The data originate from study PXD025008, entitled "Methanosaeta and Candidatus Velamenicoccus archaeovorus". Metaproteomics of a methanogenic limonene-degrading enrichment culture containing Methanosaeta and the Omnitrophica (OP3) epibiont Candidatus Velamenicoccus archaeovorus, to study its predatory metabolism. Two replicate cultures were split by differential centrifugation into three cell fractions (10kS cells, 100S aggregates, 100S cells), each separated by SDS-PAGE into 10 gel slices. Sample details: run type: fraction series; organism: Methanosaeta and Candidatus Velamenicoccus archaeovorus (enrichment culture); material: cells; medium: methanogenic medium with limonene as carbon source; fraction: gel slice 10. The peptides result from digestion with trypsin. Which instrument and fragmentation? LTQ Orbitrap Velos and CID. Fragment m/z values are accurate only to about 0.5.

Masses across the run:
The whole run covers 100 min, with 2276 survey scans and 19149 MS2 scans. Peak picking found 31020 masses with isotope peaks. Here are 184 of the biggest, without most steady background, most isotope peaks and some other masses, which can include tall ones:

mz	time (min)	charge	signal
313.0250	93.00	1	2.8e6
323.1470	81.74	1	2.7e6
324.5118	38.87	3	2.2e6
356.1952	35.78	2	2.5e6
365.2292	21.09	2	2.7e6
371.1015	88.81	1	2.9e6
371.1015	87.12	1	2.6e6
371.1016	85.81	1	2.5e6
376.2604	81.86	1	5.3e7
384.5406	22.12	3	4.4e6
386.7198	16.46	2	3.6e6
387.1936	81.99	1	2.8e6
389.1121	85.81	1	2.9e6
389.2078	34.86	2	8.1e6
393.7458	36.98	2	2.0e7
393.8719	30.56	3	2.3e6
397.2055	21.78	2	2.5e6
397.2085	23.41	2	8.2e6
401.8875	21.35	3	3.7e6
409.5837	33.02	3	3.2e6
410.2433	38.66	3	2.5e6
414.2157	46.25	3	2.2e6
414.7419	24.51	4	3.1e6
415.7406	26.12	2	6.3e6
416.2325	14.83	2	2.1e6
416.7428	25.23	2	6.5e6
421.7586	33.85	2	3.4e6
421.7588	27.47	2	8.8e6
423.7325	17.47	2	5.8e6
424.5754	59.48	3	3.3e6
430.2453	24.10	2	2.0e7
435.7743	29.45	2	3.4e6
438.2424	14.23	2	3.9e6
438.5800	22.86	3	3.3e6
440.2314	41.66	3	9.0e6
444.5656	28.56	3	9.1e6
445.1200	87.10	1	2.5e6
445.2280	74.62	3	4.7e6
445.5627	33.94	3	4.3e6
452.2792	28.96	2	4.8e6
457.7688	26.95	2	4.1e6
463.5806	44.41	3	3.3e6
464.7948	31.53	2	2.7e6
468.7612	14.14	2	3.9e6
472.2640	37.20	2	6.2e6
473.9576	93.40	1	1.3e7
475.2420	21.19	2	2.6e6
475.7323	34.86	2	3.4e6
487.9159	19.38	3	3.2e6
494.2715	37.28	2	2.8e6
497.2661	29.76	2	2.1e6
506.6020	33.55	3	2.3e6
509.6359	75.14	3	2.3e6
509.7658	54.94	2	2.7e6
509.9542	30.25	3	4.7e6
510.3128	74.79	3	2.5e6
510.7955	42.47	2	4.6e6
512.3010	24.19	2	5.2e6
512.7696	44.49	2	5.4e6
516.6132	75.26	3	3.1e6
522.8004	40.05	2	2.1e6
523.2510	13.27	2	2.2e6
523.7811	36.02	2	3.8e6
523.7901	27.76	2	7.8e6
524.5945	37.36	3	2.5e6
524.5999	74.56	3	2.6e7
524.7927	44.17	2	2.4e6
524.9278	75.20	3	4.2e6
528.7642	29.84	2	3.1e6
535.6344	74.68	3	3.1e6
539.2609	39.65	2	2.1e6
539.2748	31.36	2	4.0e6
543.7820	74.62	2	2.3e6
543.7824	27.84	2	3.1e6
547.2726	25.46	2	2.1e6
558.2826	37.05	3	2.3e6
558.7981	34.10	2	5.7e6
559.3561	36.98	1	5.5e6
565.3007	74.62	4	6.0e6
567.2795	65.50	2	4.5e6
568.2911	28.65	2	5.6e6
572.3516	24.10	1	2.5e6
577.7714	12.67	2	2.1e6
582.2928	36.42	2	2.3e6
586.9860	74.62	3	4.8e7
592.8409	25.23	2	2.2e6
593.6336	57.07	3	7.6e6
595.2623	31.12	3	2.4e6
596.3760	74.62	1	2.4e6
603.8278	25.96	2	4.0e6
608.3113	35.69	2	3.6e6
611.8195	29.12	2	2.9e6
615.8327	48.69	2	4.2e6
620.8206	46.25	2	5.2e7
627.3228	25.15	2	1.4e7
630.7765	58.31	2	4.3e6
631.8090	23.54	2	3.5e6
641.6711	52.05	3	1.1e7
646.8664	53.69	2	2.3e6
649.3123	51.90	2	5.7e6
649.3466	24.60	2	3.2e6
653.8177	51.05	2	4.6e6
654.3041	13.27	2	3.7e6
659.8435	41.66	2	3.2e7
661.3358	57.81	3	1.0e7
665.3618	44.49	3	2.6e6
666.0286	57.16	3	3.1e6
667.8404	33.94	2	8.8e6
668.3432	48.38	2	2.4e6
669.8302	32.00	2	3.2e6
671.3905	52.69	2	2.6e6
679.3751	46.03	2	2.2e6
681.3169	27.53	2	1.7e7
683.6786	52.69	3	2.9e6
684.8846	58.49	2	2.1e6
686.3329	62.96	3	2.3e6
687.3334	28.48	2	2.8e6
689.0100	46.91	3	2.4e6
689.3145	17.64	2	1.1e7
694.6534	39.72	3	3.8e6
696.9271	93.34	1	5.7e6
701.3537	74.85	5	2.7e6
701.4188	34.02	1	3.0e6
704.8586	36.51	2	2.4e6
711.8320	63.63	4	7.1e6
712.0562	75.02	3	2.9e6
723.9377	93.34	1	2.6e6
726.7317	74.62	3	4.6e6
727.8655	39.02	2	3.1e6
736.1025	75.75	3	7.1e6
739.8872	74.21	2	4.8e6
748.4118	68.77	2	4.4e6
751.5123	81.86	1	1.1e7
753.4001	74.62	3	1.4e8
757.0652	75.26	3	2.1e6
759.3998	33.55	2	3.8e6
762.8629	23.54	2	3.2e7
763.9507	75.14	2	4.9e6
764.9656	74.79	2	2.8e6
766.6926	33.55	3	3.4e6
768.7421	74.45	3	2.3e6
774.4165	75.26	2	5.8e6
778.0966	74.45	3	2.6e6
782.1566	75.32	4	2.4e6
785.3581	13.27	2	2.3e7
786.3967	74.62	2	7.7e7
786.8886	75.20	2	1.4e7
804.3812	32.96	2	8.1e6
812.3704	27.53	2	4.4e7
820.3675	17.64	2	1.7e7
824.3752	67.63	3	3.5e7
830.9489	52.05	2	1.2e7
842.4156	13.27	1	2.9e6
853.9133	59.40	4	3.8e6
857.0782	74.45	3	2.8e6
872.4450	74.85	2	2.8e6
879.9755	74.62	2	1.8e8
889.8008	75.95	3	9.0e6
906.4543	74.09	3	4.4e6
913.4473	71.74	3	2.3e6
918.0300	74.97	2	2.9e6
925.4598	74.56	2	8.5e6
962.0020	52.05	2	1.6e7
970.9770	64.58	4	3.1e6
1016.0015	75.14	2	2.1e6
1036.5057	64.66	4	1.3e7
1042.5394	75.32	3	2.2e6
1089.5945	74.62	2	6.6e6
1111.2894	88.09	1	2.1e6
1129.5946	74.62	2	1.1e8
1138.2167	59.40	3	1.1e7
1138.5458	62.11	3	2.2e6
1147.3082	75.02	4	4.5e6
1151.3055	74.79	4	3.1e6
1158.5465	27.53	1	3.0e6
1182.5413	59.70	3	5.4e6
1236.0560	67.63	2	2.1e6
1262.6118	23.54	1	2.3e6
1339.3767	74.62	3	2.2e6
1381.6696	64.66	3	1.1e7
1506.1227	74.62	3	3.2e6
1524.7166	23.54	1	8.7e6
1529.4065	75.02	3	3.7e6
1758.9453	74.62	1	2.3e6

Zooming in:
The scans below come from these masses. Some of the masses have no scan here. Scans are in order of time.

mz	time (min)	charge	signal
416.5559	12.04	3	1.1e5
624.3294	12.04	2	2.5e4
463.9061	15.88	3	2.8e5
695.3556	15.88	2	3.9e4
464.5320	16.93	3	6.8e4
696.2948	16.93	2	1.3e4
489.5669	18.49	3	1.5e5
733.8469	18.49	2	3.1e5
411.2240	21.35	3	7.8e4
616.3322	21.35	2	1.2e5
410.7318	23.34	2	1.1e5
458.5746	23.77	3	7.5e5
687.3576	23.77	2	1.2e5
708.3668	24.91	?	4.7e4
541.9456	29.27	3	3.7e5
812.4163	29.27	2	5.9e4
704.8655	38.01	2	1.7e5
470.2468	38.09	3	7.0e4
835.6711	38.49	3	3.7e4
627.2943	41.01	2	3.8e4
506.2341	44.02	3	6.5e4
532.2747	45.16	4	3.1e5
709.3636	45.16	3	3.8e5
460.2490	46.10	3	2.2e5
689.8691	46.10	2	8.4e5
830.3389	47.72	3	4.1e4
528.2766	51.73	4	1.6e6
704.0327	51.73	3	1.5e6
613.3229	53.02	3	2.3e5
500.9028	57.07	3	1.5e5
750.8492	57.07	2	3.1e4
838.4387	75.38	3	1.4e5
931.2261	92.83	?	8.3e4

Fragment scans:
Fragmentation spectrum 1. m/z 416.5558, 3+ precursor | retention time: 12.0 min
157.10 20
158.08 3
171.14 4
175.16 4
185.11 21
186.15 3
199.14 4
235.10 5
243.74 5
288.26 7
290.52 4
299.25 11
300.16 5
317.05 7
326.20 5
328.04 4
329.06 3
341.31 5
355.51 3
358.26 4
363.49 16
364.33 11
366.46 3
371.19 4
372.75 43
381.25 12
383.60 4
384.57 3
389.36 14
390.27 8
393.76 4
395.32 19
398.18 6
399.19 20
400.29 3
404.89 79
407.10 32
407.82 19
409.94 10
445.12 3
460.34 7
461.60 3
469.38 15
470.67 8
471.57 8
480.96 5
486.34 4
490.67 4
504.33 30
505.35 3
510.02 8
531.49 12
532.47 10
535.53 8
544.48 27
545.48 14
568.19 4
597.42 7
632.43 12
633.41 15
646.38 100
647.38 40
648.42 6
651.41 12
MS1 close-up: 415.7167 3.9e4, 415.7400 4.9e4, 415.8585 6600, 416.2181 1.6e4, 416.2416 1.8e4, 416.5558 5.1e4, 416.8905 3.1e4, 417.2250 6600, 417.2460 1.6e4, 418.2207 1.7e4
Peak annotations: 175.16 (y_1), 288.26 (y_2), 504.33 (y_4), 651.41 (y_5), 341.31 (b_3), 469.38 (b_4), 597.42 (b_5), 299.25 (b_5^2+), 372.75 (b_6^2+), 157.10 (y_1-18), 486.34 (y_4-18), 505.35 (y_4 isotope)
Match: RLAQQM[Oxidation]SEIR
Chance of being right: 99%
Other possibilities: none found

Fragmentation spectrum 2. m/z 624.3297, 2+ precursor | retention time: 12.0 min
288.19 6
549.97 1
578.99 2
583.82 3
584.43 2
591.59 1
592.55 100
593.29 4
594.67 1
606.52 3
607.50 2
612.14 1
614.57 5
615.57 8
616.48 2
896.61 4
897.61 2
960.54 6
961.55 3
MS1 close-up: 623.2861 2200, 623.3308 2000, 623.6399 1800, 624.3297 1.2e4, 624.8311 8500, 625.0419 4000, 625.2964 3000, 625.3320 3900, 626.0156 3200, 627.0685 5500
Peak annotations: 288.19 (y_2), 615.57 (p-18^2+)
Match: RLAQQM[Oxidation]SEIR
Chance of being right: 60%
Other possibilities: none found

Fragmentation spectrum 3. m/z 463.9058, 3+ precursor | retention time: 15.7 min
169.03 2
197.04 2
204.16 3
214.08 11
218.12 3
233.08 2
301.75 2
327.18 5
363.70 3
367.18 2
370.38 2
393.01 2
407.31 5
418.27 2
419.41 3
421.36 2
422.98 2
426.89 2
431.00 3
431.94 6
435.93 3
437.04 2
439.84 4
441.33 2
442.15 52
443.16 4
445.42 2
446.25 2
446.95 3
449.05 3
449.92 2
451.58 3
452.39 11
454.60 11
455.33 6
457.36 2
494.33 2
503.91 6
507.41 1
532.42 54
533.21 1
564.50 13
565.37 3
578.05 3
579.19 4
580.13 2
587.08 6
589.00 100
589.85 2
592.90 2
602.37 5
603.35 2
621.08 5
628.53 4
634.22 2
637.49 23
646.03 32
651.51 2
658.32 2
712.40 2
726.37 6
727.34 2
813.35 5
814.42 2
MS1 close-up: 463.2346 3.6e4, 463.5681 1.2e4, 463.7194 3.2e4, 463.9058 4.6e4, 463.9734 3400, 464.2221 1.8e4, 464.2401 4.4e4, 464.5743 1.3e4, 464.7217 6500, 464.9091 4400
Peak annotations: 218.12 (y_2), 439.84 (y_8^2+), 503.91 (y_9^2+), 532.42 (y_10^2+), 589.00 (y_11^2+), 646.03 (y_12^2+), 214.08 (b_2), 327.18 (b_3)
Match: VNLGKPM[Oxidation]SEAEAK
Chance of being right: 99%
Other possibilities: none found

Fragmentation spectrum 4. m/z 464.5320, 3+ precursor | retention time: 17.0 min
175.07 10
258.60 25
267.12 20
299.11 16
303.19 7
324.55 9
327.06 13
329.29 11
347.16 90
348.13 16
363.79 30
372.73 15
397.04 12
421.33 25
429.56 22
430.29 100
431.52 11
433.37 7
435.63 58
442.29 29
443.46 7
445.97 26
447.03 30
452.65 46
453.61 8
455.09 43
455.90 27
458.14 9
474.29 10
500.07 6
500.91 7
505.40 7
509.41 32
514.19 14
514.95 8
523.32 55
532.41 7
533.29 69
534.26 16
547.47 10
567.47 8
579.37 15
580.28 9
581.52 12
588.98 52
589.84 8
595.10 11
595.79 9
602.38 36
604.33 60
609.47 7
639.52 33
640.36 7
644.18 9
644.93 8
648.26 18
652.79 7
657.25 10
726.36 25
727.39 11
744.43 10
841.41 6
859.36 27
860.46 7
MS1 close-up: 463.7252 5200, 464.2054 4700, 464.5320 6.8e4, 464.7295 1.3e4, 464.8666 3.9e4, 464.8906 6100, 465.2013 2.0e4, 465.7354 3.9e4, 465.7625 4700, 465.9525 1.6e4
Peak annotations: 175.07 (y_1), 347.16 (y_3), 533.29 (y_4), 267.12 (y_4^2+), 648.26 (y_5), 547.47 (y_9^2+), 604.33 (y_10^2+), 652.79 (y_11^2+), 435.63 (y_11^3+), 299.11 (b_3), 657.25 (b_6), 329.29 (b_6^2+), 744.43 (b_7), 372.73 (b_7^2+), 859.36 (b_8), 430.29 (b_8^2+), 523.32 (b_9^2+), 609.47 (b_11^2+), 474.29 (y_8-18^2+), 363.79 (b_7-18^2+), 841.41 (b_8-18), 421.33 (b_8-18^2+), 514.19 (b_9-18^2+ or a_5), 534.26 (y_4 isotope), 860.46 (b_8 isotope)
Match: SPNKDDSDWGDR
Chance of being right: 99%
Other possibilities: none found

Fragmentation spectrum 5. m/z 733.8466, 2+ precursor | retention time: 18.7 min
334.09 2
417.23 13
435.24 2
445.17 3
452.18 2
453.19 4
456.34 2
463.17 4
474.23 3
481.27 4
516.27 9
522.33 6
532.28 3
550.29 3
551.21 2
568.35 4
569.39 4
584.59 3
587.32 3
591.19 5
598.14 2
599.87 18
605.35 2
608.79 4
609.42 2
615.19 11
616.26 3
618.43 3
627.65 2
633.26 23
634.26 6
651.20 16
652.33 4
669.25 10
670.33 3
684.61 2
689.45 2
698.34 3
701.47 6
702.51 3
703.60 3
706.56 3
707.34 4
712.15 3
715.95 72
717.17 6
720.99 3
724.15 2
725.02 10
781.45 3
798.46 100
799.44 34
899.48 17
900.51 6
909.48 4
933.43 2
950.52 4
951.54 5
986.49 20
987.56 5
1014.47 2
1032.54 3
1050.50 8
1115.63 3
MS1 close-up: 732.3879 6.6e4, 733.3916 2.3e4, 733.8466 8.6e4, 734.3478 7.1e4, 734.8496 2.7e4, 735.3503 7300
Peak annotations: 417.23 (y_3), 516.27 (y_4), 701.47 (y_6), 798.46 (y_7), 899.48 (y_8), 986.49 (y_9), 1115.63 (y_10), 608.79 (y_11^2+), 481.27 (b_4), 568.35 (b_5), 669.25 (b_6), 951.54 (b_9), 1050.50 (b_10), 781.45 (y_7-17), 599.87 (y_11-18^2+), 334.09 (b_3-18), 463.17 (b_4-18), 550.29 (b_5-18), 651.20 (b_6-18), 933.43 (b_9-18), 1032.54 (b_10-18), 453.19 (a_4), 725.02 (p-18^2+), 670.33 (b_6 isotope), 702.51 (y_6 isotope), 799.44 (y_7 isotope), 900.51 (y_8 isotope), 987.56 (y_9 isotope)
Match: YSTESTPGQVNQR
Chance of being right: 99%
Other possibilities: none found

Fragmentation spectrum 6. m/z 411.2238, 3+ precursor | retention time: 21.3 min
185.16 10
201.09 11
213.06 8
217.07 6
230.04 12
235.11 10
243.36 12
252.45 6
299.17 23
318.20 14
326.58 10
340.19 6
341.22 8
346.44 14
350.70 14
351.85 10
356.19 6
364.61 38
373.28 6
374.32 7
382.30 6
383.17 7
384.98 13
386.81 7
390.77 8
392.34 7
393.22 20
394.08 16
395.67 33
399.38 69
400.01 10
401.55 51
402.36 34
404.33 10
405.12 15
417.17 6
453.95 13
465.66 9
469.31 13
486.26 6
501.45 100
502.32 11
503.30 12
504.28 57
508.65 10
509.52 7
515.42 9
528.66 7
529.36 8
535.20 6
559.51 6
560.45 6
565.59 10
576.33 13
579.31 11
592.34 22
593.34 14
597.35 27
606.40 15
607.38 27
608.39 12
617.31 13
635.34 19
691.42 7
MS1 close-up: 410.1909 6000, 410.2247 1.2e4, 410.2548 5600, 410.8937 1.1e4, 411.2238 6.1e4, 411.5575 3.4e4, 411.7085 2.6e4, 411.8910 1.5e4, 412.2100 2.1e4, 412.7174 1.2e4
Against scan 1, this peptide measures about 16.00 Da lighter. Shared peaks include scan 1's b_3, b_4, b_5, b_5^2+ and y_4. Shifted by that mass, divided by the ion's charge: that scan's b_6^2+ to 364.61, y_5 to 635.34.
Peak annotations: 417.17 (y_3), 504.28 (y_4), 635.34 (y_5), 318.20 (y_5^2+), 382.30 (y_6^2+), 341.22 (b_3), 469.31 (b_4), 597.35 (b_5), 299.17 (b_5^2+), 364.61 (b_6^2+), 486.26 (y_4-18)
Match: RLAQQMSEIR
Chance of being right: 99%
Other possibilities: none found

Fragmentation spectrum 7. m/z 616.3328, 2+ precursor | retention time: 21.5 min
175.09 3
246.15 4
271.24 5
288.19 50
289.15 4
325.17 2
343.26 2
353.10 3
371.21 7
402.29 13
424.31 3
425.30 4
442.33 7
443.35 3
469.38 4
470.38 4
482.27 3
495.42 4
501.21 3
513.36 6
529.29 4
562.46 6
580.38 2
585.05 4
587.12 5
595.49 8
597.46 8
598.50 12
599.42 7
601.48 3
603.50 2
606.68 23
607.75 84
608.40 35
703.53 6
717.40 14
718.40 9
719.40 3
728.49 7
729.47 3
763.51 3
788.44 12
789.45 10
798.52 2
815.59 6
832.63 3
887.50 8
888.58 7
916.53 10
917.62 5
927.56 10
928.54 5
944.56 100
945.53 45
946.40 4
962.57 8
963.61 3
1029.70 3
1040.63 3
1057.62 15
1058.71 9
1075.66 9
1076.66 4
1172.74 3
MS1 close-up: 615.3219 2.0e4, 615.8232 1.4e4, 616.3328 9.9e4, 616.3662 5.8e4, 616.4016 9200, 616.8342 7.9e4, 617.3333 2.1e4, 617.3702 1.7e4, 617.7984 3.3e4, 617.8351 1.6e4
Against scan 1, the neutral mass is about 15.99 Da lighter. Shared peaks include scan 1's b_4, b_5, y_1 and y_2.
Peak annotations: 175.09 (y_1), 288.19 (y_2), 763.51 (y_6), 962.57 (y_8), 1075.66 (y_9), 469.38 (b_4), 597.46 (b_5), 728.49 (b_6), 815.59 (b_7), 944.56 (b_8), 1057.62 (b_9), 271.24 (y_2-17), 580.38 (b_5-17), 798.52 (b_7-17), 927.56 (b_8-17), 1040.63 (b_9-17), 916.53 (a_8), 607.75 (p-18^2+), 729.47 (b_6 isotope), 928.54 (b_8-17 isotope), 945.53 (b_8 isotope), 963.61 (y_8 isotope), 1058.71 (b_9 isotope), 1076.66 (y_9 isotope)
Match: RLAQQMSEIR
Chance of being right: 99%
Other possibilities: none found

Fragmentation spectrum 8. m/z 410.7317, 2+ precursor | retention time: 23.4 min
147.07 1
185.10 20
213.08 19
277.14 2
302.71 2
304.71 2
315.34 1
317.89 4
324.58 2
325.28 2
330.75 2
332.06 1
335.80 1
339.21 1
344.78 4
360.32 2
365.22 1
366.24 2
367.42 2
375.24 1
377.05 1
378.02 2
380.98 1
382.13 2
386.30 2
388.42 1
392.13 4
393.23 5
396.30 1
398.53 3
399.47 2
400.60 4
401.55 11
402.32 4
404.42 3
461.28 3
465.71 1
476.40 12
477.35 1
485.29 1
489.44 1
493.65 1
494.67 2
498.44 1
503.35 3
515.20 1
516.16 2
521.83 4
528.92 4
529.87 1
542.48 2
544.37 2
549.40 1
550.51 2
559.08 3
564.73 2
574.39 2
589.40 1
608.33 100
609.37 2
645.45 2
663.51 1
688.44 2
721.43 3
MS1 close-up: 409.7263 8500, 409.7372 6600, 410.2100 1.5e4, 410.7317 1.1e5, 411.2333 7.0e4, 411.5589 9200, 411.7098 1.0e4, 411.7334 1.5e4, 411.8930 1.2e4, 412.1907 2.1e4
Peak annotations: 608.33 (y_5), 721.43 (y_6), 213.08 (b_2), 185.10 (a_2), 401.55 (p-18^2+), 609.37 (y_5 isotope)
Match: VIFEANK
Chance of being right: 90%
Other possibilities: none found

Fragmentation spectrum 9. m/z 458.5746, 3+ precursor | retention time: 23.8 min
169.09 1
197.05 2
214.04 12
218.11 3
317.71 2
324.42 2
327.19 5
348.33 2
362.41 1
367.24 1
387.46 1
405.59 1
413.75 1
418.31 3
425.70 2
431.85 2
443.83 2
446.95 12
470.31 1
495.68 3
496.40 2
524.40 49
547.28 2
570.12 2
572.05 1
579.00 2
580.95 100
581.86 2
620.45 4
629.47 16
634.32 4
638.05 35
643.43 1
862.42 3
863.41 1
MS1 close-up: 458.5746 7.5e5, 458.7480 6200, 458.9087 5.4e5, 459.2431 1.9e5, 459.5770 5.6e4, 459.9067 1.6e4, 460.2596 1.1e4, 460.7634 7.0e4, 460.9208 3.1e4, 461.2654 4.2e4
Against scan 3, the neutral mass is about 15.99 Da lighter. Shared peaks include that scan's b_2, b_3 and y_2. Moved by the same mass, divided by the ion's charge: that scan's y_9^2+ to 495.68, y_10^2+ to 524.40, y_11^2+ to 580.95, y_12^2+ to 638.05.
Peak annotations: 218.11 (y_2), 418.31 (y_4), 547.28 (y_5), 634.32 (y_6), 862.42 (y_8), 495.68 (y_9^2+), 524.40 (y_10^2+), 580.95 (y_11^2+), 638.05 (y_12^2+), 425.70 (y_12^3+), 214.04 (b_2), 327.19 (b_3), 579.00 (b_11^2+), 197.05 (b_2-17), 863.41 (y_8 isotope)
Match: VNLGKPMSEAEAK
Chance of being right: 99%
Other possibilities: none found

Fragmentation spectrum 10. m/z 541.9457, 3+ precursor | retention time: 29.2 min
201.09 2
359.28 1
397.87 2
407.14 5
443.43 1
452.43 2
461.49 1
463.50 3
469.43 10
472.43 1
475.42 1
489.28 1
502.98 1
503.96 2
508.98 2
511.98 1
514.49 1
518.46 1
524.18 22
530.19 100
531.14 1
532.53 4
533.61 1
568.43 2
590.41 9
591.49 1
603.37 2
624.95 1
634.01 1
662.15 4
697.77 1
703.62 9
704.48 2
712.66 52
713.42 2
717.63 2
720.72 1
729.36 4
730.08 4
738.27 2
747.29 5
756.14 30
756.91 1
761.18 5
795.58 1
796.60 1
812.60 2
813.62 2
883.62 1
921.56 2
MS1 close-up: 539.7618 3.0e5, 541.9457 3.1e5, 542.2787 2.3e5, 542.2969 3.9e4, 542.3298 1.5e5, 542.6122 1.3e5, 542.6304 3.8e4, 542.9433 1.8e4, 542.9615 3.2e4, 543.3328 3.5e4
Peak annotations: 590.41 (y_5), 662.15 (y_11^2+), 712.66 (y_12^2+), 756.14 (y_13^2+), 201.09 (b_2), 524.18 (y_9-18^2+), 469.43 (y_12-18^3+), 508.98 (b_9-18^2+), 703.62 (y_6 or y_12-18^2+), 591.49 (y_5 isotope)
Match: ISTEKFNTIDQAEK
Chance of being right: 99%
Other possibilities: none found

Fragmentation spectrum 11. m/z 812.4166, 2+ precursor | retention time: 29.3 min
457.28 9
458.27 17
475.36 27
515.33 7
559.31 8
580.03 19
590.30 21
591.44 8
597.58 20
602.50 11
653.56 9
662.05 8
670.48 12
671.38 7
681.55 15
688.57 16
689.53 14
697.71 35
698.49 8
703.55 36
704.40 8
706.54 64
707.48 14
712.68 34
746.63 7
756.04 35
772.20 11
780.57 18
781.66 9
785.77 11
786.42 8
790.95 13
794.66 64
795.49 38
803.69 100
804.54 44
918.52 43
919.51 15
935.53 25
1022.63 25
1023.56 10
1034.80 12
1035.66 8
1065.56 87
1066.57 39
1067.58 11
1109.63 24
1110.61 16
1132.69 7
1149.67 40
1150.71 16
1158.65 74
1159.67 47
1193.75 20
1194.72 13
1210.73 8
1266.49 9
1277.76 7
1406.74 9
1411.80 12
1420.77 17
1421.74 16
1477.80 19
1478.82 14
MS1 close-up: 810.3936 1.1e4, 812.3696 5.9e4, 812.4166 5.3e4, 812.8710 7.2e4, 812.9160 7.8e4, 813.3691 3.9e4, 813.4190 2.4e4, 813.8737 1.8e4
Same neutral mass as scan 10, at another charge and at about the same time. The peaks in common include that scan's y_5, y_11^2+, y_12^2+ and y_13^2+.
Peak annotations: 475.36 (y_4), 590.30 (y_5), 703.55 (y_6), 804.54 (y_7), 918.52 (y_8), 1065.56 (y_9), 1193.75 (y_10), 597.58 (y_10^2+), 662.05 (y_11^2+), 712.68 (y_12^2+), 756.04 (y_13^2+), 559.31 (b_5), 706.54 (b_6), 1149.67 (b_10), 1277.76 (b_11), 1477.80 (b_13), 458.27 (y_4-17), 786.42 (y_7-18), 1406.74 (y_12-17), 1132.69 (b_10-17), 803.69 (p-18^2+), 591.44 (y_5 isotope), 704.40 (y_6 isotope), 707.48 (b_6 isotope), 919.51 (y_8 isotope), 1066.57 (y_9 isotope), 1150.71 (b_10 isotope), 1194.72 (y_10 isotope), 1478.82 (b_13 isotope)
Match: ISTEKFNTIDQAEK
Chance of being right: 99%
Other possibilities: none found

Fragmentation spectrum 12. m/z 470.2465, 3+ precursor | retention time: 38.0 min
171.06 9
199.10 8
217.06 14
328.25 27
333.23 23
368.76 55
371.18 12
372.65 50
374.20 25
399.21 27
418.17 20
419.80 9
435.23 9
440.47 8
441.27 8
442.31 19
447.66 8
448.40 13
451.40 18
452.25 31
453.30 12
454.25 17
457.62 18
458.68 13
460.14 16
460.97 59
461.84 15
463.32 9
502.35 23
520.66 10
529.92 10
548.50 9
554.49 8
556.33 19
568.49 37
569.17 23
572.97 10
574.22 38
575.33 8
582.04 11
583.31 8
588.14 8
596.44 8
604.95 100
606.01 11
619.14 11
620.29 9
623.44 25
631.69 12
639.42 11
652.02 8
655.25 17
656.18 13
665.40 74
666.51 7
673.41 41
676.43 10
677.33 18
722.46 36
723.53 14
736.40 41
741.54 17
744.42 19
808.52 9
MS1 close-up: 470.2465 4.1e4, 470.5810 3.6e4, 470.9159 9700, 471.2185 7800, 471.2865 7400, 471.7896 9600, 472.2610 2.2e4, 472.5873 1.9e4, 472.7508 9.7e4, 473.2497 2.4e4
Peak annotations: 374.20 (y_4), 502.35 (y_5), 665.40 (y_6), 333.23 (y_6^2+), 736.40 (y_7), 368.76 (y_7^2+), 639.42 (y_12^2+), 574.22 (b_5), 673.41 (b_6), 744.42 (b_7), 372.65 (b_7^2+), 454.25 (b_8^2+), 556.33 (b_5-18), 666.51 (y_6 isotope)
Match: MNNLTVAYQGGIK
Chance of being right: 99%
Other possibilities: none found

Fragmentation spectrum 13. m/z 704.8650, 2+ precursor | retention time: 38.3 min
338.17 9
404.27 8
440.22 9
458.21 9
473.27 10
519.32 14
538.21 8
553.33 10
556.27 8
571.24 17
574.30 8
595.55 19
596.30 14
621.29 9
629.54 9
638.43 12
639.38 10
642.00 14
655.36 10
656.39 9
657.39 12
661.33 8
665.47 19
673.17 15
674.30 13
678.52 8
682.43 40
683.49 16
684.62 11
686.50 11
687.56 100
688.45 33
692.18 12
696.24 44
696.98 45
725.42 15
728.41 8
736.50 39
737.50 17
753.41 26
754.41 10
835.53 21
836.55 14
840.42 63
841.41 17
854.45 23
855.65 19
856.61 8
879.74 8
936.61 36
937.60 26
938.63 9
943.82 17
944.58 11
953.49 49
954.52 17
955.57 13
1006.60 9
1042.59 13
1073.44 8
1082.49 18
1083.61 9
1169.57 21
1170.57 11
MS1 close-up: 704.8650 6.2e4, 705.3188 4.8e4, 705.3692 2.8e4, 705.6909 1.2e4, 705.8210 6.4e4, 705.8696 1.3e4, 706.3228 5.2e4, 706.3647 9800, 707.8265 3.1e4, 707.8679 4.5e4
Same neutral mass as scan 12, at another charge and at about the same time. The peaks in common include scan 12's b_5, y_6 and y_7.
Peak annotations: 665.47 (y_6), 736.50 (y_7), 835.53 (y_8), 936.61 (y_9), 473.27 (b_4), 574.30 (b_5), 556.27 (b_5-18), 655.36 (b_6-18), 696.24 (p-18^2+), 737.50 (y_7 isotope), 836.55 (y_8 isotope), 937.60 (y_9 isotope)
Match: MNNLTVAYQGGIK
Chance of being right: 90%
Other possibilities: none found

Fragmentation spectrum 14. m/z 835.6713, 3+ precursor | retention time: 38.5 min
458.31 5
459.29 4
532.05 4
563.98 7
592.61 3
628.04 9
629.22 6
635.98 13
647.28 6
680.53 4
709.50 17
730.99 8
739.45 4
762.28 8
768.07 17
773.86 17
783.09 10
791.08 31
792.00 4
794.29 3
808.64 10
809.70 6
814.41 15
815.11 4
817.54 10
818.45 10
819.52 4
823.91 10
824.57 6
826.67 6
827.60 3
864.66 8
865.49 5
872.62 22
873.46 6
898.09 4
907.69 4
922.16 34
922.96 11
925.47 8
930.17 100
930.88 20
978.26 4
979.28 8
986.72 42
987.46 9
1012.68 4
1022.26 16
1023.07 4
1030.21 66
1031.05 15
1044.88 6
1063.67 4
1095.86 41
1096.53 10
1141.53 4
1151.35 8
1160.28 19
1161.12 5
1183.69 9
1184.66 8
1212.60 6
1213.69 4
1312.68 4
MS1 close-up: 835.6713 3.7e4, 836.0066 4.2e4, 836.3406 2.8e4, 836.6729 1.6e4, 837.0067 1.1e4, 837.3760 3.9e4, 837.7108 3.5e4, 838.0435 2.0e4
Peak annotations: 635.98 (y_12^2+), 709.50 (y_13^2+), 791.08 (y_14^2+), 872.62 (y_15^2+), 930.17 (y_16^2+), 986.72 (y_17^2+), 1030.21 (y_18^2+), 1095.86 (y_19^2+), 730.99 (y_19^3+), 1160.28 (y_20^2+), 773.86 (y_20^3+), 647.28 (b_6), 762.28 (b_7), 925.47 (b_8)
Match: GEEMSIDYYM[Oxidation]GSPM[Oxidation]ASEGHPER
Chance of being right: 98%
Other possibilities: none found

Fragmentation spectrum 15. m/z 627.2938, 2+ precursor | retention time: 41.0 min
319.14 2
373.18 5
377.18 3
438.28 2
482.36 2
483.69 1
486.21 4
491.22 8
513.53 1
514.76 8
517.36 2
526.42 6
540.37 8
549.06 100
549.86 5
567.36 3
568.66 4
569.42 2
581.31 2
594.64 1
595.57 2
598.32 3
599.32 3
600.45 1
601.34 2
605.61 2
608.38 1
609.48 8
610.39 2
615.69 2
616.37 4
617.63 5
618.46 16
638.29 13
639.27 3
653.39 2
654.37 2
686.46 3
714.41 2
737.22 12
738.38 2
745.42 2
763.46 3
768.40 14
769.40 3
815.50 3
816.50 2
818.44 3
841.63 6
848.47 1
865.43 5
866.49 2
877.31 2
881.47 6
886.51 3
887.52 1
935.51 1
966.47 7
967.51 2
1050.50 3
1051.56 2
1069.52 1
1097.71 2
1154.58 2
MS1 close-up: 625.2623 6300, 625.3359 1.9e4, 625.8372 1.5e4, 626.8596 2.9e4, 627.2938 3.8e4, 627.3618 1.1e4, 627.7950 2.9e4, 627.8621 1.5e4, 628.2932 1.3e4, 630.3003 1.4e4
Peak annotations: 319.14 (y_3), 491.22 (y_5), 638.29 (y_6), 737.22 (y_7), 865.43 (y_8), 966.47 (y_9), 549.06 (y_10^2+), 517.36 (b_5), 616.37 (b_6), 763.46 (b_7), 1050.50 (b_10), 598.32 (b_6-18), 599.32 (b_6-17), 618.46 (p-18^2+), 600.45 (b_6-17 isotope), 639.27 (y_6 isotope), 738.38 (y_7 isotope), 866.49 (y_8 isotope), 967.51 (y_9 isotope), 1051.56 (b_10 isotope)
Match: VGMTQVFGDDGK
Chance of being right: 99%
Other possibilities: none found

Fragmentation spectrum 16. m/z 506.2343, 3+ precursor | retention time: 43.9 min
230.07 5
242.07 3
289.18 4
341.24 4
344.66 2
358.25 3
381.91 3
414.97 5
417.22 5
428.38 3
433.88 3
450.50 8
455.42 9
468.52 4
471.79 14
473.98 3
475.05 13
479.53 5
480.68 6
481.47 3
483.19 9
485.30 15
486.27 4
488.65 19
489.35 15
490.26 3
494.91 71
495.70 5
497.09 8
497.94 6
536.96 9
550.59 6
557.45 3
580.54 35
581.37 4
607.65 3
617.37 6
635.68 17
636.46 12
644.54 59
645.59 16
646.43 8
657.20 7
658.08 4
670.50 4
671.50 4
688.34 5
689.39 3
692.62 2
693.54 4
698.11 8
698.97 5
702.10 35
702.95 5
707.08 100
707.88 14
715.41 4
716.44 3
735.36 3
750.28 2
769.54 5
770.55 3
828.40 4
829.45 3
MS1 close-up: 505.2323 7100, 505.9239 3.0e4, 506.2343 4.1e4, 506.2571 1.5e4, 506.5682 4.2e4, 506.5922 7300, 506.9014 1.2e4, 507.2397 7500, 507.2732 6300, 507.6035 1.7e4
Peak annotations: 455.42 (y_7^2+), 536.96 (y_8^2+), 580.54 (y_9^2+), 644.54 (y_10^2+), 702.10 (y_11^2+), 230.07 (b_2)
Match: NDQSYFAFM[Oxidation]HLK
Chance of being right: 95%
Other possibilities: none found

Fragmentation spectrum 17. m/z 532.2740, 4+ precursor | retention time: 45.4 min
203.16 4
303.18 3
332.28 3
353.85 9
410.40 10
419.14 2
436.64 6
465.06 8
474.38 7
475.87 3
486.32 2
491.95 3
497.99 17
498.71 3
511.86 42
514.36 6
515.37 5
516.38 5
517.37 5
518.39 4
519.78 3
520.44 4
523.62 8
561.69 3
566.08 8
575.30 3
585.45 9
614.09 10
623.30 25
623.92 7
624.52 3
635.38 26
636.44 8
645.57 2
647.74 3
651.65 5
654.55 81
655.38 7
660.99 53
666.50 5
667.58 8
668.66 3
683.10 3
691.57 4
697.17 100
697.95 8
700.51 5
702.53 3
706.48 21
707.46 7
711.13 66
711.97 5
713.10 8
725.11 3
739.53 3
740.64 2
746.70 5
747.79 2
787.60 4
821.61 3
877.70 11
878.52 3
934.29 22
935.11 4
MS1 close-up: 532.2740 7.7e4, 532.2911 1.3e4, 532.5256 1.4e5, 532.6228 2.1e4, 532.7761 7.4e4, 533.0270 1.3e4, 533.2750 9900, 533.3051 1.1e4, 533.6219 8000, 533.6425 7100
Peak annotations: 520.44 (y_4), 635.38 (y_5), 706.48 (y_6), 353.85 (y_6^2+), 410.40 (y_7^2+), 700.51 (y_12^2+), 821.61 (y_14^2+), 614.09 (b_6), 654.55 (b_12^2+), 711.13 (b_13^2+), 877.70 (b_16^2+), 585.45 (b_16^3+), 660.99 (b_18^3+), 623.30 (b_17^3+ or y_17-18^3+), 934.29 (b_17^2+ or y_17-18^2+), 636.44 (y_5 isotope), 707.46 (y_6 isotope)
Match: KIAGDELEHQGELADM[Oxidation]IIK
Chance of being right: 99%
Other possibilities: none found

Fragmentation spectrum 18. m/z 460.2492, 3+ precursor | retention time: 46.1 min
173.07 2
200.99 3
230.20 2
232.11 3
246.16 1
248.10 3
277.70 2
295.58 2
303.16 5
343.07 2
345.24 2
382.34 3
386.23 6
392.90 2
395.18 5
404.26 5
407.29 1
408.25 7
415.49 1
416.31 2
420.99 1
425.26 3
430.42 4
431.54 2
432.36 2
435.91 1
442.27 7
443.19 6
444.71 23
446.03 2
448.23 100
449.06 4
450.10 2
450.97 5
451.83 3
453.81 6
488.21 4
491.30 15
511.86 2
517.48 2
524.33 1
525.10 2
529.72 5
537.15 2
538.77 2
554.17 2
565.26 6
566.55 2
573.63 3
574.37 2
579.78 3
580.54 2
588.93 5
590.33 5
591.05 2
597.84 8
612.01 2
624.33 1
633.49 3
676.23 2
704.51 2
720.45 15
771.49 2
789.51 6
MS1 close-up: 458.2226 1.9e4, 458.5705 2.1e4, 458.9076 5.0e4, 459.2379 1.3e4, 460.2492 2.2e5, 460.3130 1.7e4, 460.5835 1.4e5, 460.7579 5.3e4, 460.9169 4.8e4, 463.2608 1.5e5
Peak annotations: 232.11 (y_2), 303.16 (y_3), 404.26 (y_4), 491.30 (y_5), 590.33 (y_6), 597.84 (y_11^2+), 633.49 (y_12^2+), 789.51 (b_7), 395.18 (b_7^2+), 444.71 (b_8^2+)
Match: LAQDFTLVSTAGR
Chance of being right: 99%
Other possibilities: none found

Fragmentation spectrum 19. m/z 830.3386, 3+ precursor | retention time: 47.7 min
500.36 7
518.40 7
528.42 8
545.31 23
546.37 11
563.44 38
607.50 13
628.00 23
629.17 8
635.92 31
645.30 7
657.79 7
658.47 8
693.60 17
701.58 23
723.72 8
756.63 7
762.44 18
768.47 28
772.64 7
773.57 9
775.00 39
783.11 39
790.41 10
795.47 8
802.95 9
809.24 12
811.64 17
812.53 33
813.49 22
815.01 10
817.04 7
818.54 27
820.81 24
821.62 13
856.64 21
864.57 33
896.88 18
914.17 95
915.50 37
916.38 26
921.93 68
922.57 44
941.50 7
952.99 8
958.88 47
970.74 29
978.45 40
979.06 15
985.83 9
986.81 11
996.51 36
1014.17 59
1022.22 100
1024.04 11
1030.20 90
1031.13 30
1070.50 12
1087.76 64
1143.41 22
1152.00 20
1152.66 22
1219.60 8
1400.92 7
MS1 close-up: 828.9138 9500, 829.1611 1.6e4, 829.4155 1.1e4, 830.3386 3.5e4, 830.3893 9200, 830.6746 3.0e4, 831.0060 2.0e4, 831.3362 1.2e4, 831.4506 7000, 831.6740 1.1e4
Relative to scan 14, the neutral mass is about 16.00 Da lighter. Shared peaks include that scan's b_7 and y_12^2+. Moved by the same mass, divided by the ion's charge: scan 14's y_13^2+ to 701.58, y_14^2+ to 783.11, y_15^2+ to 864.57, y_16^2+ to 921.93, y_17^2+ to 978.45.
Peak annotations: 607.50 (y_11^2+), 635.92 (y_12^2+), 701.58 (y_13^2+), 783.11 (y_14^2+), 864.57 (y_15^2+), 921.93 (y_16^2+), 978.45 (y_17^2+), 1022.22 (y_18^2+), 1087.76 (y_19^2+), 1152.00 (y_20^2+), 768.47 (y_20^3+), 762.44 (b_7), 1219.60 (b_10), 1070.50 (b_9-18), 795.47 (b_14-18^2+), 811.64 (y_21^3+ or y_7)
Match: GEEMSIDYYMGSPM[Oxidation]ASEGHPER
Chance of being right: 95%
Other possibilities: none found

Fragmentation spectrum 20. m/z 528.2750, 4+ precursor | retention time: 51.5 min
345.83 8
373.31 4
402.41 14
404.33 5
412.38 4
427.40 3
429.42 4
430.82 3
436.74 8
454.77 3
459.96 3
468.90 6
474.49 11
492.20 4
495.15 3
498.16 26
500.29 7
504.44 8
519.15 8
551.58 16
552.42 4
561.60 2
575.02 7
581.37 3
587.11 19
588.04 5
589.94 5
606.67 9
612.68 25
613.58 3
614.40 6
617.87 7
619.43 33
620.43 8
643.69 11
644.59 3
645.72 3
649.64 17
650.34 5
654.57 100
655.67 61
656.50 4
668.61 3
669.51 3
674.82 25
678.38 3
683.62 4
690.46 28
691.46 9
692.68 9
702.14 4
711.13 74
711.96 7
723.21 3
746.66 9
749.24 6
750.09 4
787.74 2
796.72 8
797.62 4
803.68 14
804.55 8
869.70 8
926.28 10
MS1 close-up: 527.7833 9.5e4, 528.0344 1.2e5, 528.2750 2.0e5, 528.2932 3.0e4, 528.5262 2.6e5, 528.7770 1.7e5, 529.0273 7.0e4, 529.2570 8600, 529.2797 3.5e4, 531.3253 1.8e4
Against scan 17, the neutral mass is about 16.00 Da lighter. Recurring here: that scan's b_6, b_12^2+ and b_13^2+. Shifted by that mass, divided by the ion's charge: that scan's y_4 to 504.44, y_5 to 619.43, y_6 to 690.46, y_6^2+ to 345.83, y_7^2+ to 402.41.
Peak annotations: 373.31 (y_3), 504.44 (y_4), 619.43 (y_5), 690.46 (y_6), 345.83 (y_6^2+), 803.68 (y_7), 402.41 (y_7^2+), 692.68 (y_12^2+), 614.40 (b_6), 654.57 (b_12^2+), 711.13 (b_13^2+), 474.49 (b_13^3+), 746.66 (b_14^2+), 498.16 (b_14^3+), 926.28 (b_17^2+ or y_17-18^2+), 620.43 (y_5 isotope), 691.46 (y_6 isotope), 804.55 (y_7 isotope)
Match: KIAGDELEHQGELADMIIK
Chance of being right: 99%
Other possibilities: none found

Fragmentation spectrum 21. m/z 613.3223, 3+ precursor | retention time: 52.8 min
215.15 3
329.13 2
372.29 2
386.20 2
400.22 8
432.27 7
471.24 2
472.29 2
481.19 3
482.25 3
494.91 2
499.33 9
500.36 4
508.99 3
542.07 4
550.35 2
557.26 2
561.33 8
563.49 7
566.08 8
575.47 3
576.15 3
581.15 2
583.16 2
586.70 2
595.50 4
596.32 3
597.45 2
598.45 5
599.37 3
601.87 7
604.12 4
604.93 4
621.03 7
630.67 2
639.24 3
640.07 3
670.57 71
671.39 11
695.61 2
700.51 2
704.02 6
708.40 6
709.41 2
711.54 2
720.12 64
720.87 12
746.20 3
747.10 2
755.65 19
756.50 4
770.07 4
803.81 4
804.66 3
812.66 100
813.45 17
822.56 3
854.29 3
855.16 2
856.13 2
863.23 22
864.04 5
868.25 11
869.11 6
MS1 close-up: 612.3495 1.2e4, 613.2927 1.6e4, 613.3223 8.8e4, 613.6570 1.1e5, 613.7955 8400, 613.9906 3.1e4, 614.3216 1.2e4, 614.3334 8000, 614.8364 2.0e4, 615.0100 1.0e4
Peak annotations: 432.27 (y_4), 561.33 (y_5), 708.40 (y_6), 670.57 (y_11^2+), 720.12 (y_12^2+), 755.65 (y_13^2+), 812.66 (y_14^2+), 863.23 (y_15^2+), 215.15 (b_2), 329.13 (b_3), 400.22 (b_4), 499.33 (b_5), 598.45 (b_6), 482.25 (b_5-17), 500.36 (b_5 isotope), 709.41 (y_6 isotope)
Match: ITNAVVDRFNFEGSLR
Chance of being right: 99%
Other possibilities: none found

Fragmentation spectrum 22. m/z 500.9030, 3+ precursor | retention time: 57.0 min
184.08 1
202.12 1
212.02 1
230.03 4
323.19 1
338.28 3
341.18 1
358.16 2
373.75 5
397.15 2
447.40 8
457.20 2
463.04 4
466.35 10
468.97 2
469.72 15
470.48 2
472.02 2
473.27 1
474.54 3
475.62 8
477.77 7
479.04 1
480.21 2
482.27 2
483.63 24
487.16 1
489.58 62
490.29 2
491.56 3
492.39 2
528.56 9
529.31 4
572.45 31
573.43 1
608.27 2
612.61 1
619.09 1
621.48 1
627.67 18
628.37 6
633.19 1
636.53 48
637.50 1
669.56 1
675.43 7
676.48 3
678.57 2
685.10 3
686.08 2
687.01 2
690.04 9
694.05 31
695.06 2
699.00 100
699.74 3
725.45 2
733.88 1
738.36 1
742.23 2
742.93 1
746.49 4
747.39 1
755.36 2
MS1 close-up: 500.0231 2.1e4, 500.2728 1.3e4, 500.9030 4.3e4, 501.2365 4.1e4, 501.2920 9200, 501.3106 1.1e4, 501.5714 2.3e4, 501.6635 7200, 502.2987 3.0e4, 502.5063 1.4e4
Compared with scan 16, the neutral mass is about 15.99 Da lighter. Recurring here: that scan's b_2. Shifted by that mass, divided by the ion's charge: scan 16's y_7^2+ to 447.40, y_9^2+ to 572.45, y_10^2+ to 636.53, y_11^2+ to 694.05.
Peak annotations: 528.56 (y_4), 675.43 (y_5), 338.28 (y_5^2+), 746.49 (y_6), 373.75 (y_6^2+), 447.40 (y_7^2+), 572.45 (y_9^2+), 636.53 (y_10^2+), 694.05 (y_11^2+), 230.03 (b_2), 358.16 (b_3), 627.67 (y_10-18^2+), 676.48 (y_5 isotope), 747.39 (y_6 isotope)
Match: NDQSYFAFMHLK
Chance of being right: 99%
Other possibilities: none found

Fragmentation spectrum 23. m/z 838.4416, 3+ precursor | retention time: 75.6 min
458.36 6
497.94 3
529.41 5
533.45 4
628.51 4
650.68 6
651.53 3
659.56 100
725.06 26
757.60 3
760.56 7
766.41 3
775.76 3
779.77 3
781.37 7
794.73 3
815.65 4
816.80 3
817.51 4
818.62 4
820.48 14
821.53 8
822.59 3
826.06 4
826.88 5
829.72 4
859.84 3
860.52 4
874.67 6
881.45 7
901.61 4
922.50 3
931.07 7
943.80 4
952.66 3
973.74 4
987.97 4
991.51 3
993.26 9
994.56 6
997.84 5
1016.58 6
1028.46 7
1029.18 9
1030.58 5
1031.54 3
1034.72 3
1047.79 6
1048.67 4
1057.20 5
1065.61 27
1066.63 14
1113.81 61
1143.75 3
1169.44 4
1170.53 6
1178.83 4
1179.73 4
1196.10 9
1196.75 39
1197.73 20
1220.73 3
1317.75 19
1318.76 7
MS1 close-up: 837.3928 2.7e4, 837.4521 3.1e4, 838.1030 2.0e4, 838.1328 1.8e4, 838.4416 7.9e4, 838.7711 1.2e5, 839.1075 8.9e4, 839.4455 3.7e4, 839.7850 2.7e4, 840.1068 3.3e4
Peak annotations: 458.36 (y_4), 529.41 (y_5), 628.51 (y_6), 757.60 (y_7), 901.61 (y_9), 1016.58 (y_10), 1220.73 (y_12), 1317.75 (y_13), 659.56 (y_13^2+), 725.06 (y_14^2+), 760.56 (y_15^2+), 874.67 (y_17^2+), 931.07 (y_18^2+), 766.41 (b_7), 881.45 (b_8), 994.56 (b_9), 1065.61 (b_10), 1196.75 (b_11), 993.26 (b_19^2+), 1113.81 (b_22^2+), 1066.63 (b_10 isotope), 1197.73 (b_11 isotope), 1318.76 (y_13 isotope)
Match: TPDLIILDIAMPGM[Oxidation]DGSEVAGILR
Chance of being right: 99%
Other possibilities: none found

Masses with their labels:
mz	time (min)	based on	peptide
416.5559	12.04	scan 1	RLAQQM[Oxidation]SEIR
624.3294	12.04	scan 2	RLAQQM[Oxidation]SEIR (uncertain)
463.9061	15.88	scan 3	VNLGKPM[Oxidation]SEAEAK
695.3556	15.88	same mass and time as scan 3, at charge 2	VNLGKPM[Oxidation]SEAEAK
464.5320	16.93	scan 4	SPNKDDSDWGDR
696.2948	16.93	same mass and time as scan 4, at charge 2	SPNKDDSDWGDR
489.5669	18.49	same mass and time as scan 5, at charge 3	YSTESTPGQVNQR
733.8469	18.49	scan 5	YSTESTPGQVNQR
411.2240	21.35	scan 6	RLAQQMSEIR
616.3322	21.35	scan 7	RLAQQMSEIR
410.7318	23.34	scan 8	VIFEANK
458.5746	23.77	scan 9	VNLGKPMSEAEAK
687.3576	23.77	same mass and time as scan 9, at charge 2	VNLGKPMSEAEAK
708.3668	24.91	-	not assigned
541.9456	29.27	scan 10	ISTEKFNTIDQAEK
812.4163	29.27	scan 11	ISTEKFNTIDQAEK
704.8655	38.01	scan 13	MNNLTVAYQGGIK
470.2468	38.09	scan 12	MNNLTVAYQGGIK
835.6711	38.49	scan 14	GEEMSIDYYM[Oxidation]GSPM[Oxidation]ASEGHPER
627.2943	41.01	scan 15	VGMTQVFGDDGK
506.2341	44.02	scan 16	NDQSYFAFM[Oxidation]HLK
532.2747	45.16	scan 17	KIAGDELEHQGELADM[Oxidation]IIK
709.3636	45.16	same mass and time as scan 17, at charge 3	KIAGDELEHQGELADM[Oxidation]IIK
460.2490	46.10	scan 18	LAQDFTLVSTAGR
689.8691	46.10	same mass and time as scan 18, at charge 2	LAQDFTLVSTAGR
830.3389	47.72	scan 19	GEEMSIDYYMGSPM[Oxidation]ASEGHPER
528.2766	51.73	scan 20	KIAGDELEHQGELADMIIK
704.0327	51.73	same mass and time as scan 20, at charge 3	KIAGDELEHQGELADMIIK
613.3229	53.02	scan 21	ITNAVVDRFNFEGSLR
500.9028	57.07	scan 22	NDQSYFAFMHLK
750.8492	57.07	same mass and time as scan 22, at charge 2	NDQSYFAFMHLK
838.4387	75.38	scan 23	TPDLIILDIAMPGM[Oxidation]DGSEVAGILR
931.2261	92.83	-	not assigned